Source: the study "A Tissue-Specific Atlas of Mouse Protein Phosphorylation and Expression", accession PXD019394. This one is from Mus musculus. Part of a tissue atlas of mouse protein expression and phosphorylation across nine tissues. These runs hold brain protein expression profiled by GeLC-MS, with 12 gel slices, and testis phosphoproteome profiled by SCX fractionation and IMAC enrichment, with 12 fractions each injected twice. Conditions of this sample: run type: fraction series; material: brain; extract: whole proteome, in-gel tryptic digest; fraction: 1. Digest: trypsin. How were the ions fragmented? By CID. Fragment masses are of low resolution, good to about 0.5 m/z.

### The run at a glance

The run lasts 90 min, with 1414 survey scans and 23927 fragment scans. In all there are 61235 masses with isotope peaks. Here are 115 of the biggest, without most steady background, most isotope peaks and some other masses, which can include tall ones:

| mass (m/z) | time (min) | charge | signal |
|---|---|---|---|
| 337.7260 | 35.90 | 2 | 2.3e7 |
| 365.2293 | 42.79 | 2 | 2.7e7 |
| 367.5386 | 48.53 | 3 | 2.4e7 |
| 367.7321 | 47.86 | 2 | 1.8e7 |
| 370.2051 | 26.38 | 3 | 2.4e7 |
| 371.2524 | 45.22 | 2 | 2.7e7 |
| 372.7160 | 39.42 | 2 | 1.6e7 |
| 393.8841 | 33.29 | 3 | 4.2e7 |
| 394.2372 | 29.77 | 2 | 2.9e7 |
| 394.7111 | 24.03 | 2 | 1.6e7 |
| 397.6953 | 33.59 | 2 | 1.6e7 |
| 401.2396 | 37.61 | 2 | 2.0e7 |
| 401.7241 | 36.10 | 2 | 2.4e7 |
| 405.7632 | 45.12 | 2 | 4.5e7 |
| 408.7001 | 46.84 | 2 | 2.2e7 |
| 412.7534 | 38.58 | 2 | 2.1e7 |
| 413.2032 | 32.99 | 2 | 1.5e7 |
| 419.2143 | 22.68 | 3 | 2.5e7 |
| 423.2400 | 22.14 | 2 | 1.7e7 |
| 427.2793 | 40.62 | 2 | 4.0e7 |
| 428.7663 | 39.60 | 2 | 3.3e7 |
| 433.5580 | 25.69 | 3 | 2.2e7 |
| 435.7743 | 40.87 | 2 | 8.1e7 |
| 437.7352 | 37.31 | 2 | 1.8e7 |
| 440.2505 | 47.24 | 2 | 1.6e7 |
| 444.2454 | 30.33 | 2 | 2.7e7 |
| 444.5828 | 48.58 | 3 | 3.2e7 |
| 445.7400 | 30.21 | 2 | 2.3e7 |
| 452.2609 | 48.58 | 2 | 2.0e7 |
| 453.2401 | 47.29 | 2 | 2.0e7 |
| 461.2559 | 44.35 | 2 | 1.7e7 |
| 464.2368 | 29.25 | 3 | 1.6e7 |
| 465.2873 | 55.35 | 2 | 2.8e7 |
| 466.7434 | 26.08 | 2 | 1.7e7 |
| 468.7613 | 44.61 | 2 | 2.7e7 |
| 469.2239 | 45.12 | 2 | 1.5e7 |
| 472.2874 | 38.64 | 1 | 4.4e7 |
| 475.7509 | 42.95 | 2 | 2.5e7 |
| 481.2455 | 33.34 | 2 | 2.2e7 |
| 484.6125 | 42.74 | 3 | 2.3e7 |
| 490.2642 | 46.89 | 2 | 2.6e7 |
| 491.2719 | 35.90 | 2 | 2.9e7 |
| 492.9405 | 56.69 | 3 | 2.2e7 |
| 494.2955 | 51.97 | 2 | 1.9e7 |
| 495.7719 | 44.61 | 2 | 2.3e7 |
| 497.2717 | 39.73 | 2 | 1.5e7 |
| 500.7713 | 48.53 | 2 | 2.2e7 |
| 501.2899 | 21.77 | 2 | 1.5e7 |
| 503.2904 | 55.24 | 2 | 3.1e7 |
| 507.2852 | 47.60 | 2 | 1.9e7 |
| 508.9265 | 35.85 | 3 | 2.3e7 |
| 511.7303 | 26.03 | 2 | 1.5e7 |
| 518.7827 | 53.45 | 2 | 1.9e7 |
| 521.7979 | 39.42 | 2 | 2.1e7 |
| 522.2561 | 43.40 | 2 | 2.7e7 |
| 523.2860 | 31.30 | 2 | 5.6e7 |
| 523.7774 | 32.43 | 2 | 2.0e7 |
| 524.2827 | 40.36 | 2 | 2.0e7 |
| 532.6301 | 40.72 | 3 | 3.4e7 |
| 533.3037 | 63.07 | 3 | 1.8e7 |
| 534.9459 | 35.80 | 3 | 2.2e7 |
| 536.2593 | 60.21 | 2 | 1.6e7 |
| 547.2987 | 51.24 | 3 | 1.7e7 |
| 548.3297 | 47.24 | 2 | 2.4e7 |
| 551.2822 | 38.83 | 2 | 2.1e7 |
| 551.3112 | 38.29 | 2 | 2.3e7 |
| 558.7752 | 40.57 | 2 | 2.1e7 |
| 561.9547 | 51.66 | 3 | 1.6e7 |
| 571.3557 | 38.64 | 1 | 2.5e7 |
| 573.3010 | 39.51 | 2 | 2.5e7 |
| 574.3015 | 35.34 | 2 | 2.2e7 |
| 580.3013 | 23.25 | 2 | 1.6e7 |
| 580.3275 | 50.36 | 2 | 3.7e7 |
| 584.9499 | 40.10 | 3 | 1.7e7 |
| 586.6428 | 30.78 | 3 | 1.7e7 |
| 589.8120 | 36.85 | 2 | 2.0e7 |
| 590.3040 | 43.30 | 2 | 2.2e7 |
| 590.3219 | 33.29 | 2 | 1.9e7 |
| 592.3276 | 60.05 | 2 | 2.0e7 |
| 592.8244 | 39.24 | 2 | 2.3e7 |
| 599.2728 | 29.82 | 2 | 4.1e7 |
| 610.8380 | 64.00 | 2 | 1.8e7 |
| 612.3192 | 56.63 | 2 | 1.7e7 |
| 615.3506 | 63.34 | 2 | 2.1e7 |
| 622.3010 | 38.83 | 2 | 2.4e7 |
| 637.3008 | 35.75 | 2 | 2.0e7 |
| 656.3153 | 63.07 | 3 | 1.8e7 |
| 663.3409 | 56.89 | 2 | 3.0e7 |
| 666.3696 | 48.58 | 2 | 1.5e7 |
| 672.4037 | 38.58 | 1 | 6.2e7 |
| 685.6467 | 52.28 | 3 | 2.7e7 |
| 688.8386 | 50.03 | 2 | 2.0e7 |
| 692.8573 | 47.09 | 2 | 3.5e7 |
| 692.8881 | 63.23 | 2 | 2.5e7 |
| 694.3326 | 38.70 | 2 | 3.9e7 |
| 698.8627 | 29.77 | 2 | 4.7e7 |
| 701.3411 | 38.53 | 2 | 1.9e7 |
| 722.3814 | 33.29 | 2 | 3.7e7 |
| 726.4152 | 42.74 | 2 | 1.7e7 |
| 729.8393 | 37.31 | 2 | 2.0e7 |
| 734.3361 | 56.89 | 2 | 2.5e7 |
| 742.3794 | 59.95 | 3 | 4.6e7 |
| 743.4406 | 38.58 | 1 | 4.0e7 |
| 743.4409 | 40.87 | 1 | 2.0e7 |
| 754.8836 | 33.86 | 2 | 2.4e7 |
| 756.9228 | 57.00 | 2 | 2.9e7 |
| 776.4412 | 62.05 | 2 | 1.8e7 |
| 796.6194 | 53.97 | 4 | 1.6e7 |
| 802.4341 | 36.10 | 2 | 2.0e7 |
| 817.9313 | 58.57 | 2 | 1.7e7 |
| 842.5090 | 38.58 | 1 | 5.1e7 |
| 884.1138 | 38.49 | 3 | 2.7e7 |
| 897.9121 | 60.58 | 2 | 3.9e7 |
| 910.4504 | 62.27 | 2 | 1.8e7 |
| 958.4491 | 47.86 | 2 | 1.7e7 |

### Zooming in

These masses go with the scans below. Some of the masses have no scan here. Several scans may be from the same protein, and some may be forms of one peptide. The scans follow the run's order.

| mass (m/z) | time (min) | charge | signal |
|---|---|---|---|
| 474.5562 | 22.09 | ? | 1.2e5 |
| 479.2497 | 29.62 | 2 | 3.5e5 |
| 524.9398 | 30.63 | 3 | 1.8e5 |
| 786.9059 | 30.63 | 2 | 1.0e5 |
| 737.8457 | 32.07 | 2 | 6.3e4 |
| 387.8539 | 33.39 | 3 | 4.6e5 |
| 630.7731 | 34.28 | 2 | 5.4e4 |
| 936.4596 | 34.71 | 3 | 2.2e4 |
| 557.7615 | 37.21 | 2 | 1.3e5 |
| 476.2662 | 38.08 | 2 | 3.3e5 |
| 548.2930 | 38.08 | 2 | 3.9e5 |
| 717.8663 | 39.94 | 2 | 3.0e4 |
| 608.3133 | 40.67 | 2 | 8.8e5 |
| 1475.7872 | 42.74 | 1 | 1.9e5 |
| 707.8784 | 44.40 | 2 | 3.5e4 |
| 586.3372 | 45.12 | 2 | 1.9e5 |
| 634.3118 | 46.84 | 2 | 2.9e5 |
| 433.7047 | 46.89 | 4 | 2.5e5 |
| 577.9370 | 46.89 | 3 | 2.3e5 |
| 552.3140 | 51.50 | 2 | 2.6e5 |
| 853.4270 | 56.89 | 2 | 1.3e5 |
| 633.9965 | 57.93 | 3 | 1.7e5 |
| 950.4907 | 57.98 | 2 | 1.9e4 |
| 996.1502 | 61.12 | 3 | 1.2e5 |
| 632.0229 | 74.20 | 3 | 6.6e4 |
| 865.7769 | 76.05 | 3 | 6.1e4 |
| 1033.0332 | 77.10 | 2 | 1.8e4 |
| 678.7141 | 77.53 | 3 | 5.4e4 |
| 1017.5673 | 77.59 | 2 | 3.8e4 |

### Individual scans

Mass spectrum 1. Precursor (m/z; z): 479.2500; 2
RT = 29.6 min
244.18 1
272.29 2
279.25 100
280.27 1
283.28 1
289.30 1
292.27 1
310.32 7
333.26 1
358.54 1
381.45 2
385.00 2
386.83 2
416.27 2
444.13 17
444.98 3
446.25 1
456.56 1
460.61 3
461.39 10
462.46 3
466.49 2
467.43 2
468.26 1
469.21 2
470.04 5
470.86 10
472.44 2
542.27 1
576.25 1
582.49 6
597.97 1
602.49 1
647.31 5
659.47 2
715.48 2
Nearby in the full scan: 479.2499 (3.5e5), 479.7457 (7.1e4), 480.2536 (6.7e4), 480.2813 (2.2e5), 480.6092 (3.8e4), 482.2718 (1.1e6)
Peak assignments: none
Shortlist: not identified

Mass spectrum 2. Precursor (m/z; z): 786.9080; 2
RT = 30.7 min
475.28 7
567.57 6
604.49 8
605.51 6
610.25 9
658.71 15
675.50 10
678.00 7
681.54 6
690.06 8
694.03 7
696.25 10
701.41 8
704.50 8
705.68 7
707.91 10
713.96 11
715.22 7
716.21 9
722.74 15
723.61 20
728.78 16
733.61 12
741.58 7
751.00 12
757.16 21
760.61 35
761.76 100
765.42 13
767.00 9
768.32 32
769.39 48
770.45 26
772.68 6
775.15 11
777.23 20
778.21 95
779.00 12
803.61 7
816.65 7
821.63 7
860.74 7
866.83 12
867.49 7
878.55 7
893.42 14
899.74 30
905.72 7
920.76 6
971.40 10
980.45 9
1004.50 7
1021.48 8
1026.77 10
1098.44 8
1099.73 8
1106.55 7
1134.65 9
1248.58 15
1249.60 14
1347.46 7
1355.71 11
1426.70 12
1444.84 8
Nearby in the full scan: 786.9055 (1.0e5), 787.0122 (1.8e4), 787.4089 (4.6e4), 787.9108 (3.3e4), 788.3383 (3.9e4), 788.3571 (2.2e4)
Peak assignments:
475.28 y5
893.42 y8 +C(+57.02)EE
1021.48 y9 +Q
1134.65 y10 +L
1248.58 y11 +N
1444.84 y13 +PV
1098.44 b9
1355.71 b12 +TGV
1426.70 b13 +A
1004.50 y9-NH3
713.96 b13++ or y13-H2O++
778.21 prec-H2O++
1249.60 y11 isotope
Shortlist:
* KPVNLQC(+57.02)EETGVAK, probability 99%
Source protein: FAT atypical cadherin 1 (Fat1, A0A1L1SQU7)

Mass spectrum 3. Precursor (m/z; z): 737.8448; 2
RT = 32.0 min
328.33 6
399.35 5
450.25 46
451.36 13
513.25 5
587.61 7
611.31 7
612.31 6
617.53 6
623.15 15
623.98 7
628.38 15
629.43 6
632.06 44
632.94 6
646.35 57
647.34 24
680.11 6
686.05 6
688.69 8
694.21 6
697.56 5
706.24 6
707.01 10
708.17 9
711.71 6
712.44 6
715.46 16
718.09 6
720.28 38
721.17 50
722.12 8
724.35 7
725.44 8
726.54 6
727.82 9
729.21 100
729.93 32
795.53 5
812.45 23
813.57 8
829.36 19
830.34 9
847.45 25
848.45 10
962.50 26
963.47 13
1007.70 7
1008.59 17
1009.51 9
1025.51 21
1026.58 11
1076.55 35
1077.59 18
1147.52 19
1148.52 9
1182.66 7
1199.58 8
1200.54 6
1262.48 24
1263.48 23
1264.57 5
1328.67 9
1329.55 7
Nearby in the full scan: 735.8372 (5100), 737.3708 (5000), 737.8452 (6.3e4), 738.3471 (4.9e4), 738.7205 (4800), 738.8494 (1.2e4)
Peak assignments:
450.25 y3 +C(+71.04)EK
646.35 y5 +PV
847.45 y7 +NS
962.50 y8 +D
1076.55 y9 +N
1147.52 y10 +A
1262.48 y11 +D
632.06 y11++
688.69 y12++ +L
328.33 b3 +VLD
399.35 b4 +A
513.25 b5 +N
628.38 b6 +D
829.36 b8 +NS
1025.51 b10 +PV
1199.58 b11 +C(+71.04)
1328.67 b12 +E
715.46 y6-H2O
611.31 b6-NH3
724.35 b7-H2O
725.44 b7-NH3
812.45 b8-NH3
1008.59 b10-NH3
1182.66 b11-NH3
729.21 prec-H2O++
451.36 y3 isotope
647.34 y5 isotope
813.57 b8-NH3 isotope
830.34 b8 isotope
848.45 y7 isotope
963.47 y8 isotope
1009.51 b10-NH3 isotope
1026.58 b10 isotope
1077.59 y9 isotope
1148.52 y10 isotope
1200.54 b11 isotope
1263.48 y11 isotope
1329.55 b12 isotope
Shortlist:
* VLDANDNSPVC(+71.04)EK, probability 90%
Source protein: FAT atypical cadherin 1 (Fat1, A0A1L1SQU7)

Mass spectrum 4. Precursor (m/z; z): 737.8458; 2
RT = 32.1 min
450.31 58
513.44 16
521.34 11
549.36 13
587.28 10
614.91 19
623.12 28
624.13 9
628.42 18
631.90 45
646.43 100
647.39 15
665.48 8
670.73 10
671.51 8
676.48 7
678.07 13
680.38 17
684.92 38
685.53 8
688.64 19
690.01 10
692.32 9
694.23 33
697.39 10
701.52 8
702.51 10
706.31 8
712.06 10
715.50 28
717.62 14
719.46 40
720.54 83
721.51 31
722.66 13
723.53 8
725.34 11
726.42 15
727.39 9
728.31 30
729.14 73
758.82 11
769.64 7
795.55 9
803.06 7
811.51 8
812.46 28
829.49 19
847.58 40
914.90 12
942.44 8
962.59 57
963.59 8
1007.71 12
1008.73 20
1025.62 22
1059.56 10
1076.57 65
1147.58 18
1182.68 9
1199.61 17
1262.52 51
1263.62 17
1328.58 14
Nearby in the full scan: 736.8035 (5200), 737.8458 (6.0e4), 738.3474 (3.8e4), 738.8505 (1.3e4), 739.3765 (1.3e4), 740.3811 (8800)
Same precursor as scan 3 and at about the same time. The peaks in common include that scan's y5, y7, y8, y9, y10, y11, y11++ and y12++.
Peak assignments:
450.31 y3 +C(+71.04)EK
549.36 y4 +V
646.43 y5 +P
847.58 y7 +NS
962.59 y8 +D
1076.57 y9 +N
1147.58 y10 +A
1262.52 y11 +D
631.90 y11++
688.64 y12++ +L
513.44 b5
628.42 b6 +D
829.49 b8 +NS
1025.62 b10 +PV
1199.61 b11 +C(+71.04)
1328.58 b12 +E
1059.56 y9-NH3
725.34 b7-NH3
811.51 b8-H2O
812.46 b8-NH3
1182.68 b11-NH3
729.14 prec-H2O++
647.39 y5 isotope
963.59 y8 isotope
1263.62 y11 isotope
Shortlist:
* VLDANDNSPVC(+71.04)EK, probability 90%
Source protein: FAT atypical cadherin 1 (Fat1, A0A1L1SQU7)

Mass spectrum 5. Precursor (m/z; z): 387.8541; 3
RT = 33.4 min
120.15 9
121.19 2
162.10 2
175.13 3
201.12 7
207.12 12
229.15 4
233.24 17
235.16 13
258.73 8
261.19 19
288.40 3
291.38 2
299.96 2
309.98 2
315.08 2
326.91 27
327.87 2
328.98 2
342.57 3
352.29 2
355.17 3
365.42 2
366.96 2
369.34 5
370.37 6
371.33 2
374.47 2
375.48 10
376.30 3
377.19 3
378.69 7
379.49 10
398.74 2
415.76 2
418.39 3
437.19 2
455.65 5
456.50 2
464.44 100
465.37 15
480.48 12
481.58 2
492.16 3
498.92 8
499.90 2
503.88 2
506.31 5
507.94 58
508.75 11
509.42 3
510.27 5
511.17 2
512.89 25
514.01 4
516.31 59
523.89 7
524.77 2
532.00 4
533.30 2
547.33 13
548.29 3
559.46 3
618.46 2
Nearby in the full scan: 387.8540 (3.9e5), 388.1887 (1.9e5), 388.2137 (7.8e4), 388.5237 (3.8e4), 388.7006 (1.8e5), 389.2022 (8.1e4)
Peak assignments:
175.13 y1 +R
326.91 y6++
464.44 y8++ +C(+57.02)D
507.94 y9++ +S
235.16 b2 +FS
510.27 b4 +C(+57.02)D
375.48 y7-H2O++
498.92 y9-H2O++
377.19 b3-H2O
492.16 b4-H2O
207.12 a2
120.15 imm F
511.17 b4 isotope
Shortlist:
* FSC(+57.02)DAGHVLR, probability 99%
Source protein: CUB and Sushi multiple domains 2 (Csmd2, V9GX34)

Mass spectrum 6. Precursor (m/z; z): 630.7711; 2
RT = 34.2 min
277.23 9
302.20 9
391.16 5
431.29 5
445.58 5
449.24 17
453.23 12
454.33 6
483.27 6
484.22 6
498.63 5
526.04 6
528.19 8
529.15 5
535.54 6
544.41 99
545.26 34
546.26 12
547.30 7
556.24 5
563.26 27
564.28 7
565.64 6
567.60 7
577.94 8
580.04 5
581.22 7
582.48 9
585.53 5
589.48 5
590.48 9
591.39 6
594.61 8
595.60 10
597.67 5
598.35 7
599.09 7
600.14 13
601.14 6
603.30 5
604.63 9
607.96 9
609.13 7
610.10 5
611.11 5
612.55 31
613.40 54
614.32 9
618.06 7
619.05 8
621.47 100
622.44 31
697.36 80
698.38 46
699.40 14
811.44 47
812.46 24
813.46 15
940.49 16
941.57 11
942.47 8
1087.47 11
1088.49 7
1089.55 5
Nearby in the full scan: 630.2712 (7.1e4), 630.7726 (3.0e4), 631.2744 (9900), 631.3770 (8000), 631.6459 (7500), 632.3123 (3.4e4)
Peak assignments:
453.23 y3 +YDR
600.14 y4 +M(+15.99)
697.36 y5 +P
811.44 y6 +N
940.49 y7 +E
1087.47 y8 +F
544.41 y8++
449.24 b4
563.26 b5 +N
302.20 b3-H2O
431.29 b4-H2O
621.47 prec-H2O++
564.28 b5 isotope
601.14 y4 isotope
698.38 y5 isotope
812.46 y6 isotope
941.57 y7 isotope
1088.49 y8 isotope
Shortlist:
* ATFENPM(+15.99)YDR selected as M+1, probability 99%
Source protein: CUB and Sushi multiple domains 2 (Csmd2, V9GX34)

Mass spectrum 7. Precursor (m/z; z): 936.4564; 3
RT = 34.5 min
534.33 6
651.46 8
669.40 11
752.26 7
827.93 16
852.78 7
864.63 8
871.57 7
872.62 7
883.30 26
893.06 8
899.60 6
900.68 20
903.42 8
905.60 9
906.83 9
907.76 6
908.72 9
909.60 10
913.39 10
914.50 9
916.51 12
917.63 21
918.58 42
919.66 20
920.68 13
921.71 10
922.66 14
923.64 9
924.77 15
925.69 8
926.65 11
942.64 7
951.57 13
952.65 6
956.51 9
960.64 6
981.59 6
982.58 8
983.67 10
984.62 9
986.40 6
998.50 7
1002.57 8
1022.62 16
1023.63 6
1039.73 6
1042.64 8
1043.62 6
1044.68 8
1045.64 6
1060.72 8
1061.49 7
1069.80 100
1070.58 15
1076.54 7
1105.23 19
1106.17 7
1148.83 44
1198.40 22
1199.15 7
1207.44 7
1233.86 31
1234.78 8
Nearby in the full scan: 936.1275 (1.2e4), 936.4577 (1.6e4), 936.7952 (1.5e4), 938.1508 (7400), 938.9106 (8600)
Peak assignments:
534.33 y5
864.63 y8 +SQD
951.57 y9 +S
1022.62 y10 +A
908.72 y18++
1069.80 y21++ +PPK
1105.23 y22++ +A
1148.83 y23++ +S
1198.40 y24++ +V
1233.86 y25++ +A
669.40 b8
893.06 b19++
1076.54 y11-NH3
651.46 b8-H2O
952.65 y9 isotope
1023.63 y10 isotope
Shortlist:
* SPGVAVSAPPKPQSPAQNAASSQDGSQDK selected as M+1, probability 80%
* SPGVAVSAPPKPQ(+0.98)SPAQNAASSQDGSQDK, probability 5%
The extra dalton could be deamidation or an isotope peak.
Source protein: E1A-binding protein p400 (Ep400, Q8CHI8)

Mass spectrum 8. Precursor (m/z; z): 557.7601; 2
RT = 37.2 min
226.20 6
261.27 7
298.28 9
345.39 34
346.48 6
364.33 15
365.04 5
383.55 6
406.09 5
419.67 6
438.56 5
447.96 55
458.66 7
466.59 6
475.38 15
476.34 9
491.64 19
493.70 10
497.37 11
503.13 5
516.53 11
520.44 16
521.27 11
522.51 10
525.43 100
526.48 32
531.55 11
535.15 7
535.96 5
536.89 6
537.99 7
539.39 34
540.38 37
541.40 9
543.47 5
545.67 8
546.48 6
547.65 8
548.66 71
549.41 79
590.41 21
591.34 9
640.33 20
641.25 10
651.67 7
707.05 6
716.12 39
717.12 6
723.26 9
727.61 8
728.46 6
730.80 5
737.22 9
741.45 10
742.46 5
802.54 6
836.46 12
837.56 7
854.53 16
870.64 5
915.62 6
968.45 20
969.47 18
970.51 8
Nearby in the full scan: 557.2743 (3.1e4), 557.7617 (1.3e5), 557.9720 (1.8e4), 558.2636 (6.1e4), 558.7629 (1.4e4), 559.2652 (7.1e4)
Peak assignments:
261.27 y2 +NK
475.38 y4 +TL
590.41 y5 +D
727.61 y6 +H
364.33 y6++
525.43 b4
640.33 b5 +D
741.45 b6 +T
854.53 b7 +L
968.45 b8 +N
723.26 b6-H2O
836.46 b7-H2O
548.66 prec-H2O++
526.48 b4 isotope
591.34 y5 isotope
641.25 b5 isotope
742.46 b6 isotope
Shortlist:
* (-17.03)-QFEHDTLNK, probability 95%
Source protein: FAT atypical cadherin 1 (Fat1, A0A1L1SQU7)

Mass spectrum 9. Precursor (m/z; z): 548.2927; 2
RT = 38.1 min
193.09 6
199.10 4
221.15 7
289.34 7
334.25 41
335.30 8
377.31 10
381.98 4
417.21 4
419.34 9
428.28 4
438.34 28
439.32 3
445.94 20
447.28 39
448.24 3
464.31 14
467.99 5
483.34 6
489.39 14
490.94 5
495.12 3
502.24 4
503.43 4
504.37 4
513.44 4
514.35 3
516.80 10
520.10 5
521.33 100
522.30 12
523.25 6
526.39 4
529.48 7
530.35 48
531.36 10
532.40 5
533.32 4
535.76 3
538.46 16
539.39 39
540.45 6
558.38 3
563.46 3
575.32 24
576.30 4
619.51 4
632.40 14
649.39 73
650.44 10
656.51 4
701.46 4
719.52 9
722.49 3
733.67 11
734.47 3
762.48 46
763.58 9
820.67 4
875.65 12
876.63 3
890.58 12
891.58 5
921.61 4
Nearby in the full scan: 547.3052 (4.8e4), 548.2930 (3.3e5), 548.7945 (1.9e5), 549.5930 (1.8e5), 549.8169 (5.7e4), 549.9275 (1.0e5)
Peak assignments:
377.31 y3 +TTR
464.31 y4 +S
521.33 y5 +G
649.39 y6 +Q
762.48 y7 +L
875.65 y8 +L
438.34 y8++
221.15 b2 +GY
334.25 b3 +L
447.28 b4 +L
575.32 b5 +Q
632.40 b6 +G
719.52 b7 +S
921.61 b9 +TT
504.37 y5-NH3
558.38 b5-NH3
701.46 b7-H2O
193.09 a2
419.34 a4
539.39 prec-H2O++
448.24 b4 isotope
522.30 y5 isotope
576.30 b5 isotope
650.44 y6 isotope
763.58 y7 isotope
876.63 y8 isotope
Shortlist:
* GYLLQGSTTR, probability 99%
Source protein: CUB and Sushi multiple domains 2 (Csmd2, V9GX34)

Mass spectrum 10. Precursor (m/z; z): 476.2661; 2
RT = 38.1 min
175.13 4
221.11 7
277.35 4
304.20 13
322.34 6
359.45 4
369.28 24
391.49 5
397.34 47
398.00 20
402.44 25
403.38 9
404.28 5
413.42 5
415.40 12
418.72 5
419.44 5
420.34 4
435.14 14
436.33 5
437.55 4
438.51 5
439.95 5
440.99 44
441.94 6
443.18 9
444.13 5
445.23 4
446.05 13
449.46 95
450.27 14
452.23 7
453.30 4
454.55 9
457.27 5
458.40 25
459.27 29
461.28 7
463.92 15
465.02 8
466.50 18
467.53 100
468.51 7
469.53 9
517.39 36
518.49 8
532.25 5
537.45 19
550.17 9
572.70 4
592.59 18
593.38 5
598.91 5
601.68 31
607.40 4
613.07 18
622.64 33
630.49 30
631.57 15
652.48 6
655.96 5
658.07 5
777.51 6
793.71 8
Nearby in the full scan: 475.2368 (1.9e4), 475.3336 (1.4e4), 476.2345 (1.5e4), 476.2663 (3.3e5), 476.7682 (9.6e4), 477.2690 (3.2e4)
Peak assignments:
175.13 y1 +R
458.40 y4 +VPS
652.48 y6 +PP
397.34 b4
777.51 b8
467.53 prec-H2O++
Shortlist:
* GLEPPVPSR, probability 95%
Source protein: non-specific serine/threonine protein kinase (Map4k4, A0A0A6YW53)

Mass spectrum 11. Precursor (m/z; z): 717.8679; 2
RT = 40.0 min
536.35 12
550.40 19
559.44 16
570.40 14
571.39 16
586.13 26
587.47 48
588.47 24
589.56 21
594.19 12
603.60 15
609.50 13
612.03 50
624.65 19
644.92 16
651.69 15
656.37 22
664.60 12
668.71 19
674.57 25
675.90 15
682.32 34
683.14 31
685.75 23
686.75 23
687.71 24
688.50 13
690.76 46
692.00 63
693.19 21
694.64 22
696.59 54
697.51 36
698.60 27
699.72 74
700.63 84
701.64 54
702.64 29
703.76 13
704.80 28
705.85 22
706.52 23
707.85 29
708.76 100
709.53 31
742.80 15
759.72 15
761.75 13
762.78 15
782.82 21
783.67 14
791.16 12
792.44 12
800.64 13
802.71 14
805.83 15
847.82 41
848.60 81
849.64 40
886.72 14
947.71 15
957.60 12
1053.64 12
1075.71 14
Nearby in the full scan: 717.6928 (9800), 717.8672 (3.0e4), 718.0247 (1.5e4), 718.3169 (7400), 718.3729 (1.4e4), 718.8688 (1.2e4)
Peak assignments:
690.76 y6
848.60 y8 +SA
947.71 y9 +V
1075.71 y10 +Q
612.03 y11++ +M(+15.99)
587.47 b5
674.57 b6 +S
570.40 b5-NH3
559.44 a5
708.76 prec-H2O++
588.47 b5 isotope
849.64 y8 isotope
Shortlist:
* LVM(+15.99)QVSATDADIR, probability 99%
Source protein: FAT atypical cadherin 1 (Fat1, A0A1L1SQU7)

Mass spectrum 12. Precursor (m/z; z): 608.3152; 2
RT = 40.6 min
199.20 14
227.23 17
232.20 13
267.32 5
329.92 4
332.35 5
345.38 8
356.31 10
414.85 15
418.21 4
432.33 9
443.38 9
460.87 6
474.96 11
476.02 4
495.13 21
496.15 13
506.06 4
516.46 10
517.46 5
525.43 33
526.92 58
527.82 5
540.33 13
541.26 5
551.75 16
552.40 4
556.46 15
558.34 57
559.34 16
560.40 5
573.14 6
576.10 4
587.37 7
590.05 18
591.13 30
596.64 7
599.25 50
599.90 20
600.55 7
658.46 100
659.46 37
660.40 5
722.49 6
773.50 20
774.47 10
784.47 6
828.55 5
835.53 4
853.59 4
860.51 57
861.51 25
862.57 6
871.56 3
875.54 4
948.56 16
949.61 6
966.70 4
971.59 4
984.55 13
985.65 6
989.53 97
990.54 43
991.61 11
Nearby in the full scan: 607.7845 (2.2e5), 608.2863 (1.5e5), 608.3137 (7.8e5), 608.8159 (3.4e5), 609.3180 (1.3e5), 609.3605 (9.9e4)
Peak assignments:
232.20 y2 +GR
345.38 y3 +I
432.33 y4 +S
658.46 y6 +PE
329.92 y6++
773.50 y7 +D
860.51 y8 +S
989.53 y9 +E
551.75 y10++ +L
227.23 b2 +LL
356.31 b3 +E
443.38 b4 +S
558.34 b5 +D
784.47 b7 +PE
871.56 b8 +S
984.55 b9 +I
971.59 y9-H2O
540.33 b5-H2O
853.59 b8-H2O
199.20 a2
599.25 prec-H2O++
541.26 b5-H2O isotope
559.34 b5 isotope
659.46 y6 isotope
774.47 y7 isotope
861.51 y8 isotope
985.65 b9 isotope
990.54 y9 isotope
Shortlist:
* LLESDPESIGR, probability 99%
Source protein: CUB and Sushi multiple domains 2 (Csmd2, V9GX34)

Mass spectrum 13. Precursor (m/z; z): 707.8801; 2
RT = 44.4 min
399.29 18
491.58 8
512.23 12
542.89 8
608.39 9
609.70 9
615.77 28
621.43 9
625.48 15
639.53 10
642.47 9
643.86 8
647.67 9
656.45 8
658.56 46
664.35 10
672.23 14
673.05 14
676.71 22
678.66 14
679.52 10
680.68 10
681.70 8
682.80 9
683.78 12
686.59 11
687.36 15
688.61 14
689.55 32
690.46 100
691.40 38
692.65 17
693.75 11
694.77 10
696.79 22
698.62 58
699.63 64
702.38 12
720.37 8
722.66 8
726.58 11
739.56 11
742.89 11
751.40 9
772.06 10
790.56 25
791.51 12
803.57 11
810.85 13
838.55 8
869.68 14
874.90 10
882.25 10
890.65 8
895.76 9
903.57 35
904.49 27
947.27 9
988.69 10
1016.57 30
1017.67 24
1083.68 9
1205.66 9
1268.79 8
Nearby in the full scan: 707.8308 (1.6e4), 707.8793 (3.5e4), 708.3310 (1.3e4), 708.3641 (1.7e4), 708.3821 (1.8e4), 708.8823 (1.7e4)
Peak assignments:
689.55 y6
790.56 y7 +T
903.57 y8 +L
1016.57 y9 +L
399.29 b4
512.23 b5 +L
625.48 b6 +L
726.58 b7 +T
1268.79 b12
608.39 b6-NH3
838.55 b8-NH3
698.62 prec-H2O++
791.51 y7 isotope
1017.67 y9 isotope
Shortlist:
* GQNVLLTENAEVK, probability 99%
Source protein: non-specific serine/threonine protein kinase (Map4k4, A0A0A6YW53) (or a close relative)

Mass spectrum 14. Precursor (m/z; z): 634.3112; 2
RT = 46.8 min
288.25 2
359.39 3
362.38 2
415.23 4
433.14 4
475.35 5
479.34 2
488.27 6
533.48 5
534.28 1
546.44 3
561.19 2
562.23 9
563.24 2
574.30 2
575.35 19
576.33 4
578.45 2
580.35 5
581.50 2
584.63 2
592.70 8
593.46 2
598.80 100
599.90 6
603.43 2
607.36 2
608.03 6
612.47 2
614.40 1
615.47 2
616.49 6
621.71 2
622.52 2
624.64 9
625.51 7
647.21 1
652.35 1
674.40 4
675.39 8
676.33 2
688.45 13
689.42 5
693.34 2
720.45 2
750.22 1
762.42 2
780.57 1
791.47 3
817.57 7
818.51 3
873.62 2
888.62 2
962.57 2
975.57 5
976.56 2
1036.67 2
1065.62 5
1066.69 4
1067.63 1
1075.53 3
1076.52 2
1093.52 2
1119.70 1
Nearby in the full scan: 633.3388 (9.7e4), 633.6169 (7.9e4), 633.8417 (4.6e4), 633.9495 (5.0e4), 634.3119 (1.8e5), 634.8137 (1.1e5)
Peak assignments:
288.25 y2 +IR
359.39 y3 +A
575.35 y5 +SE
688.45 y6 +I
817.57 y7 +E
888.62 y8 +A
975.57 y9 +S
580.35 b5
693.34 b6 +I
1093.52 b10
433.14 b4-H2O
562.23 b5-H2O
675.39 b6-H2O
962.57 b9-H2O
1075.53 b10-H2O
563.24 b5-H2O isotope
576.33 y5 isotope
581.50 b5 isotope
676.33 b6-H2O isotope
689.42 y6 isotope
818.51 y7 isotope
976.56 y9 isotope
1076.52 b10-H2O isotope
Shortlist:
* EYSAEISEAIR, probability 99%
Source protein: FAT atypical cadherin 1 (Fat1, A0A1L1SQU7)

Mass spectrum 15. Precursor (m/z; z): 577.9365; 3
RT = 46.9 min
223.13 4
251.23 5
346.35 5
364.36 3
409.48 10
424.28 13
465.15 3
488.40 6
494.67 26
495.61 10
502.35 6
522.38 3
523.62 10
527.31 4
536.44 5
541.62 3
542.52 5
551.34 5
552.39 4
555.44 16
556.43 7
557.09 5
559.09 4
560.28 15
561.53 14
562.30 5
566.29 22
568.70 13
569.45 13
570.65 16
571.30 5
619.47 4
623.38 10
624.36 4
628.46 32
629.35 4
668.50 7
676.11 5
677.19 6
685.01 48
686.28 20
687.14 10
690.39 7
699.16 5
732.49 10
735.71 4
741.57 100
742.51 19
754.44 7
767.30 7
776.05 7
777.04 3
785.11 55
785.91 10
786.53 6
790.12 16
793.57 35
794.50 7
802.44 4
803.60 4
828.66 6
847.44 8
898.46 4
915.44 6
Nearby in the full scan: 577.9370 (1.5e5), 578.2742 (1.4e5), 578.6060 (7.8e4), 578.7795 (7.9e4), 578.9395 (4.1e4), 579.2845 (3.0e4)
Peak assignments:
623.38 y5
409.48 y7++ +GH
502.35 y9++ +GE
570.65 y10++ +H
628.46 y11++ +D
685.01 y12++ +L
741.57 y13++ +L
494.67 y13+++
785.11 y14++ +S
251.23 b2 +YS
915.44 b8
555.44 b10++ +GH
686.28 b12++ +FD
793.57 b14++ +VD
732.49 y13-H2O++
223.13 a2
523.62 y14+++ or b14-H2O+++
624.36 y5 isotope
Shortlist:
* YSLLDHGEGHFDVDK, probability 99%
Source protein: FAT atypical cadherin 1 (Fat1, A0A1L1SQU7)

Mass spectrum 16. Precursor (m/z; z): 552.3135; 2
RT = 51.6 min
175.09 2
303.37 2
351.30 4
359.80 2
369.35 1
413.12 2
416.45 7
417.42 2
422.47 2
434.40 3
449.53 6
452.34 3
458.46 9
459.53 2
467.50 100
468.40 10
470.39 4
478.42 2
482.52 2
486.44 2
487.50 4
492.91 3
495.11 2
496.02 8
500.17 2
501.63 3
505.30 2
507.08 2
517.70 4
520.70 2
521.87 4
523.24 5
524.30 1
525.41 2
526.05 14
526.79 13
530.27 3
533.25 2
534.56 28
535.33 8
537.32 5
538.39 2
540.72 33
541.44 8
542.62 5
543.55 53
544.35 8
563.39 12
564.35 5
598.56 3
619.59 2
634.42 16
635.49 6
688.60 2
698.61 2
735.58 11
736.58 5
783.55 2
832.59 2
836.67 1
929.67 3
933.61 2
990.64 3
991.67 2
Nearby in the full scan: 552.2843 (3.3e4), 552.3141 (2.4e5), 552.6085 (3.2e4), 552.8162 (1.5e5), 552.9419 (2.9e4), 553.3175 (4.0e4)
Peak assignments:
416.45 y3 +LQR
563.39 y4 +F
634.42 y5 +A
735.58 y6 +T
933.61 y8 +PT
467.50 y8++
990.64 y9 +G
496.02 y9++
470.39 b5
541.44 b6 +A
929.67 b9 +FLQ
458.46 y8-H2O++
351.30 b4-H2O
452.34 b5-H2O
543.55 prec-H2O++
417.42 y3 isotope
564.35 y4 isotope
635.49 y5 isotope
736.58 y6 isotope
991.67 y9 isotope
Shortlist:
* LGPTTAFLQR, probability 99%
Source protein: FAT atypical cadherin 1 (Fat1, A0A1L1SQU7)

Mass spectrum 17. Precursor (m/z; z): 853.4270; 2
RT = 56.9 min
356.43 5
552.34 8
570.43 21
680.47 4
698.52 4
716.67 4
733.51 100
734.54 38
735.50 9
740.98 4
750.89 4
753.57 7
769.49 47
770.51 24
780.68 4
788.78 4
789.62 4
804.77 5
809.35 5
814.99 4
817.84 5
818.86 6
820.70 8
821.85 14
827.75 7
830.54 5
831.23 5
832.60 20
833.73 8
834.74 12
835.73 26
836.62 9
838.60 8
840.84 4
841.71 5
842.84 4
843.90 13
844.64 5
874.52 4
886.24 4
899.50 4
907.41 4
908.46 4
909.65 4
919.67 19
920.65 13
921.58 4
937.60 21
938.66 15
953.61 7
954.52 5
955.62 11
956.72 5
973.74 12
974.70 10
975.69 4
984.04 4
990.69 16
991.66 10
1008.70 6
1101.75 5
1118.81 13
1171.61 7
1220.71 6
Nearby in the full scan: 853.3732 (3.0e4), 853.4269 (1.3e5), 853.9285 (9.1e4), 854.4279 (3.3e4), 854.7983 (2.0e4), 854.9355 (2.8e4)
Peak assignments:
733.51 y7
832.60 y8 +V
919.67 y9 +S
990.69 y10 +A
1118.81 y11 +Q
874.52 b8
1101.75 y11-NH3
570.43 b5-H2O
698.52 b6-H2O
769.49 b7-H2O
955.62 b9-H2O
973.74 b9 or y10-NH3
844.64 prec-H2O++
734.54 y7 isotope
833.73 y8 isotope
920.65 y9 isotope
991.66 y10 isotope
Shortlist:
* EPM(+15.99)LTQASVPGDVFAK, probability 90%
Source protein: CUB and Sushi multiple domains 2 (Csmd2, V9GX34)

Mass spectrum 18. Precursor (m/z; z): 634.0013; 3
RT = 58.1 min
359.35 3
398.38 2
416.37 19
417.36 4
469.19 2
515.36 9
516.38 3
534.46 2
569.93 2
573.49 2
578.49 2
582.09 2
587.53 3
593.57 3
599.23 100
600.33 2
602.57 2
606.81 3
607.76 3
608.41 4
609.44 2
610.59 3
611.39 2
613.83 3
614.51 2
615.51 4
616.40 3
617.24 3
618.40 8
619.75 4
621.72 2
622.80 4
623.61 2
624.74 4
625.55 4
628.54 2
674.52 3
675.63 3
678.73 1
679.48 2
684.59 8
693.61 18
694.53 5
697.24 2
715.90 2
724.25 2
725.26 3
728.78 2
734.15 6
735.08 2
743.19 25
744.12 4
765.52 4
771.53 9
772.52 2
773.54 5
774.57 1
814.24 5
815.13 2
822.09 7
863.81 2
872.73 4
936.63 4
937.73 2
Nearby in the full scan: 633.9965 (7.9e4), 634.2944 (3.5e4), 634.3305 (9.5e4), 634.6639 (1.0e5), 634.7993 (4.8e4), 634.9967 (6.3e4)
Peak assignments:
359.35 y3 +SPR
416.37 y4 +G
515.36 y5 +V
693.61 b13++
743.19 b14++ +V
771.53 b15++ +G
599.23 y17-H2O+++
684.59 b13-H2O++
417.36 y4 isotope
516.38 y5 isotope
Shortlist:
* SSVSFSC(+57.02)HAPLVLVGSPR, probability 90%
Source protein: CUB and Sushi multiple domains 2 (Csmd2, V9GX34)

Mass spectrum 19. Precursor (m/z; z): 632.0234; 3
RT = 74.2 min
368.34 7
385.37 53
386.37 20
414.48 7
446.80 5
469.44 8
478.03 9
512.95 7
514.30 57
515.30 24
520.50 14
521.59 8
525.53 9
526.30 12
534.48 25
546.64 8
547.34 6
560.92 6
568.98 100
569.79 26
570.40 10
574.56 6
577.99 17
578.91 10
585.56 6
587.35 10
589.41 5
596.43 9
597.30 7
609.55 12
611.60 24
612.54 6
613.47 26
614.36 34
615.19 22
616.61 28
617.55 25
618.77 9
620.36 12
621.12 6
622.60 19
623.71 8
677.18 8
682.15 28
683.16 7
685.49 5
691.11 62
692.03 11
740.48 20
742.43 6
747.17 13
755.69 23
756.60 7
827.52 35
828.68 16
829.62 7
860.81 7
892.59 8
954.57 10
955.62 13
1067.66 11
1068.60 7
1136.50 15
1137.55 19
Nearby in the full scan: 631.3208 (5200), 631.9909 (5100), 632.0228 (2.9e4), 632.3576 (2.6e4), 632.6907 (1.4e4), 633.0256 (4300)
Peak assignments:
385.37 y3 +PIR
514.30 y4 +E
740.48 y6 +IL
827.52 y7 +S
414.48 y7++
954.57 b9
478.03 b9++
1067.66 b10 +I
534.48 b10++
577.99 b11++ +S
691.11 b13++ +IL
755.69 b14++ +E
525.53 b10-H2O++
568.98 b11-H2O++
515.30 y4 isotope
828.68 y7 isotope
1068.60 b10 isotope
Shortlist:
* FGLNHNTGLISILEPIR, probability 99%
Source protein: FAT atypical cadherin 1 (Fat1, A0A1L1SQU7)

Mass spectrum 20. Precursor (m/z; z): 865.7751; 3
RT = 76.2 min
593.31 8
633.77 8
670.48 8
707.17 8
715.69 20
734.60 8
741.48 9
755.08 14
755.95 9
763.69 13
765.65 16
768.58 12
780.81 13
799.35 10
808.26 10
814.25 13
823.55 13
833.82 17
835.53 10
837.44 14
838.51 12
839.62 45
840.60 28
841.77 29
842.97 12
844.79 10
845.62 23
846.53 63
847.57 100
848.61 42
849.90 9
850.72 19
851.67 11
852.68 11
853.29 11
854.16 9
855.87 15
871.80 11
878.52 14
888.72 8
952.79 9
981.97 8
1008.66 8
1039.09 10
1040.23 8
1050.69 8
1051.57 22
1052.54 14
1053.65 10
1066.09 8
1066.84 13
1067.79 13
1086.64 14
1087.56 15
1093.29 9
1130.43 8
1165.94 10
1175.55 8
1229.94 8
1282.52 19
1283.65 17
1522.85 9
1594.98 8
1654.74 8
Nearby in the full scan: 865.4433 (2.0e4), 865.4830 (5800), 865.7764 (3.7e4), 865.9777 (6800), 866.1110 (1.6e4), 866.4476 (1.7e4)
Peak assignments:
839.62 y7
952.79 y8 +L
1066.84 y9 +N
1165.94 y10 +V
755.08 y13++ +PVF
847.57 y15++ +NA
1086.64 b10
1282.52 b12 +PV
715.69 b13++ +F
878.52 b16++ +VNL
1008.66 b18++ +PY
1175.55 b21++ +YAV
840.60 y7 isotope
1283.65 b12 isotope
Shortlist:
* VTVEDQNDNAPVFVNLPYYAVVK selected as M+1, probability 35%
* VTVEDQN(+0.98)DNAPVFVNLPYYAVVK, probability 20%
* VTVEDQNDN(+0.98)APVFVNLPYYAVVK, probability 10%
* VTVEDQ(+0.98)NDNAPVFVNLPYYAVVK, probability 5%
Source protein: FAT atypical cadherin 1 (Fat1, A0A1L1SQU7), if the peptide is right

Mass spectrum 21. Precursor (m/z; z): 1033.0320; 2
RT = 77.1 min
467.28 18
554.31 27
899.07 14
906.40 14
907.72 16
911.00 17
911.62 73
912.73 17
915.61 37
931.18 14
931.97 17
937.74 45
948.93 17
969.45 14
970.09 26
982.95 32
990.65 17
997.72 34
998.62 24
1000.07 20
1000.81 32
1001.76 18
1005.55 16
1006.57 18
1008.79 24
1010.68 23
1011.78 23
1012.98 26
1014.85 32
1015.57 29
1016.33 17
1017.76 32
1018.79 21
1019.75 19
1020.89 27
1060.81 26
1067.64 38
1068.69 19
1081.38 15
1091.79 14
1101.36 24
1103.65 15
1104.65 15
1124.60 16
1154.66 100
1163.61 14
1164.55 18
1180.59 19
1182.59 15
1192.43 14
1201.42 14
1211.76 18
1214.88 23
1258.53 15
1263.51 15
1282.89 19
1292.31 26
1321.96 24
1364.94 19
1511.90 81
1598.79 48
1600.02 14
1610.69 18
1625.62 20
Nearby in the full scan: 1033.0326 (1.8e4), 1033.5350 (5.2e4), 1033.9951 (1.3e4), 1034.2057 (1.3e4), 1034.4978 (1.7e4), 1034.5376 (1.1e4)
Peak assignments:
467.28 y4
554.31 y5 +S
911.62 y8 +PLF
1067.64 y9 +R
1180.59 y10 +L
1154.66 b10
1364.94 b12 +PL
1511.90 b13 +F
1598.79 b14 +S
899.07 b16++ +PT
912.73 y8 isotope
1068.69 y9 isotope
Shortlist:
* VQVLDTNDLRPLFSPTSY, probability 90%
Source protein: FAT atypical cadherin 1 (Fat1, A0A1L1SQU7)

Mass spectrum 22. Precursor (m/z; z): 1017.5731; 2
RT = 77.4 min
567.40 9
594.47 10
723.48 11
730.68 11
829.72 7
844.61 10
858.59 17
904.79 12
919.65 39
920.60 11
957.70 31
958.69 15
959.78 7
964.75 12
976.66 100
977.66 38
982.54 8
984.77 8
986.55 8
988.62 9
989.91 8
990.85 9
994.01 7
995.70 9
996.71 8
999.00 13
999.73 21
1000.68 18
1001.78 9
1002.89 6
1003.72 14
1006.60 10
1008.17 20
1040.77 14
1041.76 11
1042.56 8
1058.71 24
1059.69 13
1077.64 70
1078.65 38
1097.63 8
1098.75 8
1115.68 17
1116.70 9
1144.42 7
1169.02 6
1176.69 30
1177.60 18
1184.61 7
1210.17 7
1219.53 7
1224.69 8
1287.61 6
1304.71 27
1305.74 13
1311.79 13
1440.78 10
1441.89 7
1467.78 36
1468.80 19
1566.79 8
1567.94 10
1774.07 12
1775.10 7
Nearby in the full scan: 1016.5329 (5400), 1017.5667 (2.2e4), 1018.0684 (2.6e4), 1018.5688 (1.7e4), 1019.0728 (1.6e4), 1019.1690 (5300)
Peak assignments:
594.47 y5
723.48 y6 +E
919.65 y8 +PV
976.66 y9 +G
1077.64 y10 +T
1176.69 y11 +V
1304.71 y12 +Q
1467.78 y13 +Y
1566.79 y14 +V
904.79 y16++ +LQ
567.40 b5
858.59 b7 +YQ
957.70 b8 +V
1058.71 b9 +T
1115.68 b10 +G
1311.79 b12 +PV
1440.78 b13 +E
1774.07 b16 +SFV
1287.61 y12-NH3
1040.77 b9-H2O
1097.63 b10-H2O
920.60 y8 isotope
958.69 b8 isotope
977.66 y9 isotope
1041.76 b9-H2O isotope
1059.69 b9 isotope
1078.65 y10 isotope
1116.70 b10 isotope
1177.60 y11 isotope
1305.74 y12 isotope
1441.89 b13 isotope
1468.80 y13 isotope
1567.94 y14 isotope
1775.10 b16 isotope
Shortlist:
* LLLQVYQVTGPVESFVNK, probability 90%
Source protein: CUB and Sushi multiple domains 2 (Csmd2, V9GX34)

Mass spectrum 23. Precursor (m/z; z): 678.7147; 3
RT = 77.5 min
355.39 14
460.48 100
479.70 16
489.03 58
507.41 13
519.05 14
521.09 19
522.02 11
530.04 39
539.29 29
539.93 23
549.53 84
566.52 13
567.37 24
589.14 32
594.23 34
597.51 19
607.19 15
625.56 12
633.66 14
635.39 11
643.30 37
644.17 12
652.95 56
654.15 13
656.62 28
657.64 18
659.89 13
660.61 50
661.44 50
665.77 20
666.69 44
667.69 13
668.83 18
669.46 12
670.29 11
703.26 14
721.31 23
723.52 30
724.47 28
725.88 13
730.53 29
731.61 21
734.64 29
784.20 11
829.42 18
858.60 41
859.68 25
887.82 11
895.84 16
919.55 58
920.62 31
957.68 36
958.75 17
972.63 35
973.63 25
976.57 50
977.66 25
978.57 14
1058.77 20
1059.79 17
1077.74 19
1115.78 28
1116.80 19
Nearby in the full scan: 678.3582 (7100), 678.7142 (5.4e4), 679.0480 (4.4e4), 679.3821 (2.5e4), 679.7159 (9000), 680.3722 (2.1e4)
The same neutral mass as scan 22, at another charge and at about the same time. The peaks in common include that scan's b8, b9, b10, y5, y6, y8, y9 and y10.
Peak assignments:
507.41 y4
594.23 y5 +S
723.52 y6 +E
919.55 y8 +PV
460.48 y8++
976.57 y9 +G
489.03 y9++
1077.74 y10 +T
539.29 y10++
589.14 y11++ +V
652.95 y12++ +Q
734.64 y13++ +Y
784.20 y14++ +V
567.37 b5
730.53 b6 +Y
858.60 b7 +Q
957.68 b8 +V
1058.77 b9 +T
530.04 b9++
1115.78 b10 +G
607.19 b11++ +P
656.62 b12++ +V
887.82 b16++
549.53 b10-H2O++ or b5-H2O
859.68 b7 isotope
920.62 y8 isotope
958.75 b8 isotope
977.66 y9 isotope
1059.79 b9 isotope
1116.80 b10 isotope
Shortlist:
* LLLQVYQVTGPVESFVNK, probability 99%
Source protein: CUB and Sushi multiple domains 2 (Csmd2, V9GX34)

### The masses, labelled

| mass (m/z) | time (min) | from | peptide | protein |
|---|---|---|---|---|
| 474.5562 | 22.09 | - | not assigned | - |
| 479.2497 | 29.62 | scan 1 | not assigned | - |
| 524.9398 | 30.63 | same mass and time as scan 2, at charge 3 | KPVNLQC(+57.02)EETGVAK | Fat1 |
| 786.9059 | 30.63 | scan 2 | KPVNLQC(+57.02)EETGVAK | Fat1 |
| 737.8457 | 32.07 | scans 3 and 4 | VLDANDNSPVC(+71.04)EK | Fat1 |
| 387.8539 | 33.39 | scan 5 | FSC(+57.02)DAGHVLR | Csmd2 |
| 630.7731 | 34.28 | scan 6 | ATFENPM(+15.99)YDR selected as M+1 | Csmd2 |
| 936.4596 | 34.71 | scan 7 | SPGVAVSAPPKPQSPAQNAASSQDGSQDK selected as M+1 (uncertain) | Ep400 |
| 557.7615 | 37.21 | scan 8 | (-17.03)-QFEHDTLNK | Fat1 |
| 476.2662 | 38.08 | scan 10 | GLEPPVPSR | Map4k4 |
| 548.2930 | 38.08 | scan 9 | GYLLQGSTTR | Csmd2 |
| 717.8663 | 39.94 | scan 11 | LVM(+15.99)QVSATDADIR | Fat1 |
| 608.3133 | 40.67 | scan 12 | LLESDPESIGR | Csmd2 |
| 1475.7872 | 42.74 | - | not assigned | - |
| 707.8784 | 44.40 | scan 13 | GQNVLLTENAEVK | Map4k4 (or a close relative) |
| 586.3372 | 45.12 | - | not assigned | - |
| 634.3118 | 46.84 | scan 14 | EYSAEISEAIR | Fat1 |
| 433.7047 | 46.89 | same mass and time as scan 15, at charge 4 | YSLLDHGEGHFDVDK | Fat1 |
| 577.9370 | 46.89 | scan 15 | YSLLDHGEGHFDVDK | Fat1 |
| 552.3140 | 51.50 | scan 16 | LGPTTAFLQR | Fat1 |
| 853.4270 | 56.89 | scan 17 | EPM(+15.99)LTQASVPGDVFAK | Csmd2 |
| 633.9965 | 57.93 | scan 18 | SSVSFSC(+57.02)HAPLVLVGSPR | Csmd2 |
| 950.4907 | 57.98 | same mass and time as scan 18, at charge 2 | SSVSFSC(+57.02)HAPLVLVGSPR | Csmd2 |
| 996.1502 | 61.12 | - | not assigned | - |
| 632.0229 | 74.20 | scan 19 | FGLNHNTGLISILEPIR | Fat1 |
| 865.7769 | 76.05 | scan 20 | VTVEDQNDNAPVFVNLPYYAVVK selected as M+1 (only a guess) | Fat1, if the peptide is right |
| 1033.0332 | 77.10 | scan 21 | VQVLDTNDLRPLFSPTSY | Fat1 |
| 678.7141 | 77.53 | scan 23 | LLLQVYQVTGPVESFVNK | Csmd2 |
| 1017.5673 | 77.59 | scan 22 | LLLQVYQVTGPVESFVNK | Csmd2 |

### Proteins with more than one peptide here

- Scans 2, 3, 4, 8, 11, 14, 15, 16, 19 and 21: 9 peptides of FAT atypical cadherin 1 (Fat1, A0A1L1SQU7). These scans cover residues 138-155, 412-428, 669-682, 965-979, 1696-1706, 2165-2173, 3038-3050, 3066-3078 and 4246-4255 of its 4645 residues. Scan 20 may belong here too.
- Scans 5, 6, 9, 12, 17, 18, 22 and 23: 7 peptides of CUB and Sushi multiple domains 2 (Csmd2, V9GX34). These scans cover residues 2983-2992, 3214-3231, 3285-3294, 3384-3399, 3455-3472, 3516-3526 and 3579-3588 of its 3611 residues.
- Scans 10 and 13: 2 peptides of non-specific serine/threonine protein kinase (Map4k4, A0A0A6YW53). These scans cover residues 156-168 and 559-567 of its 1288 residues. 1 of the peptides could also come from a close relative.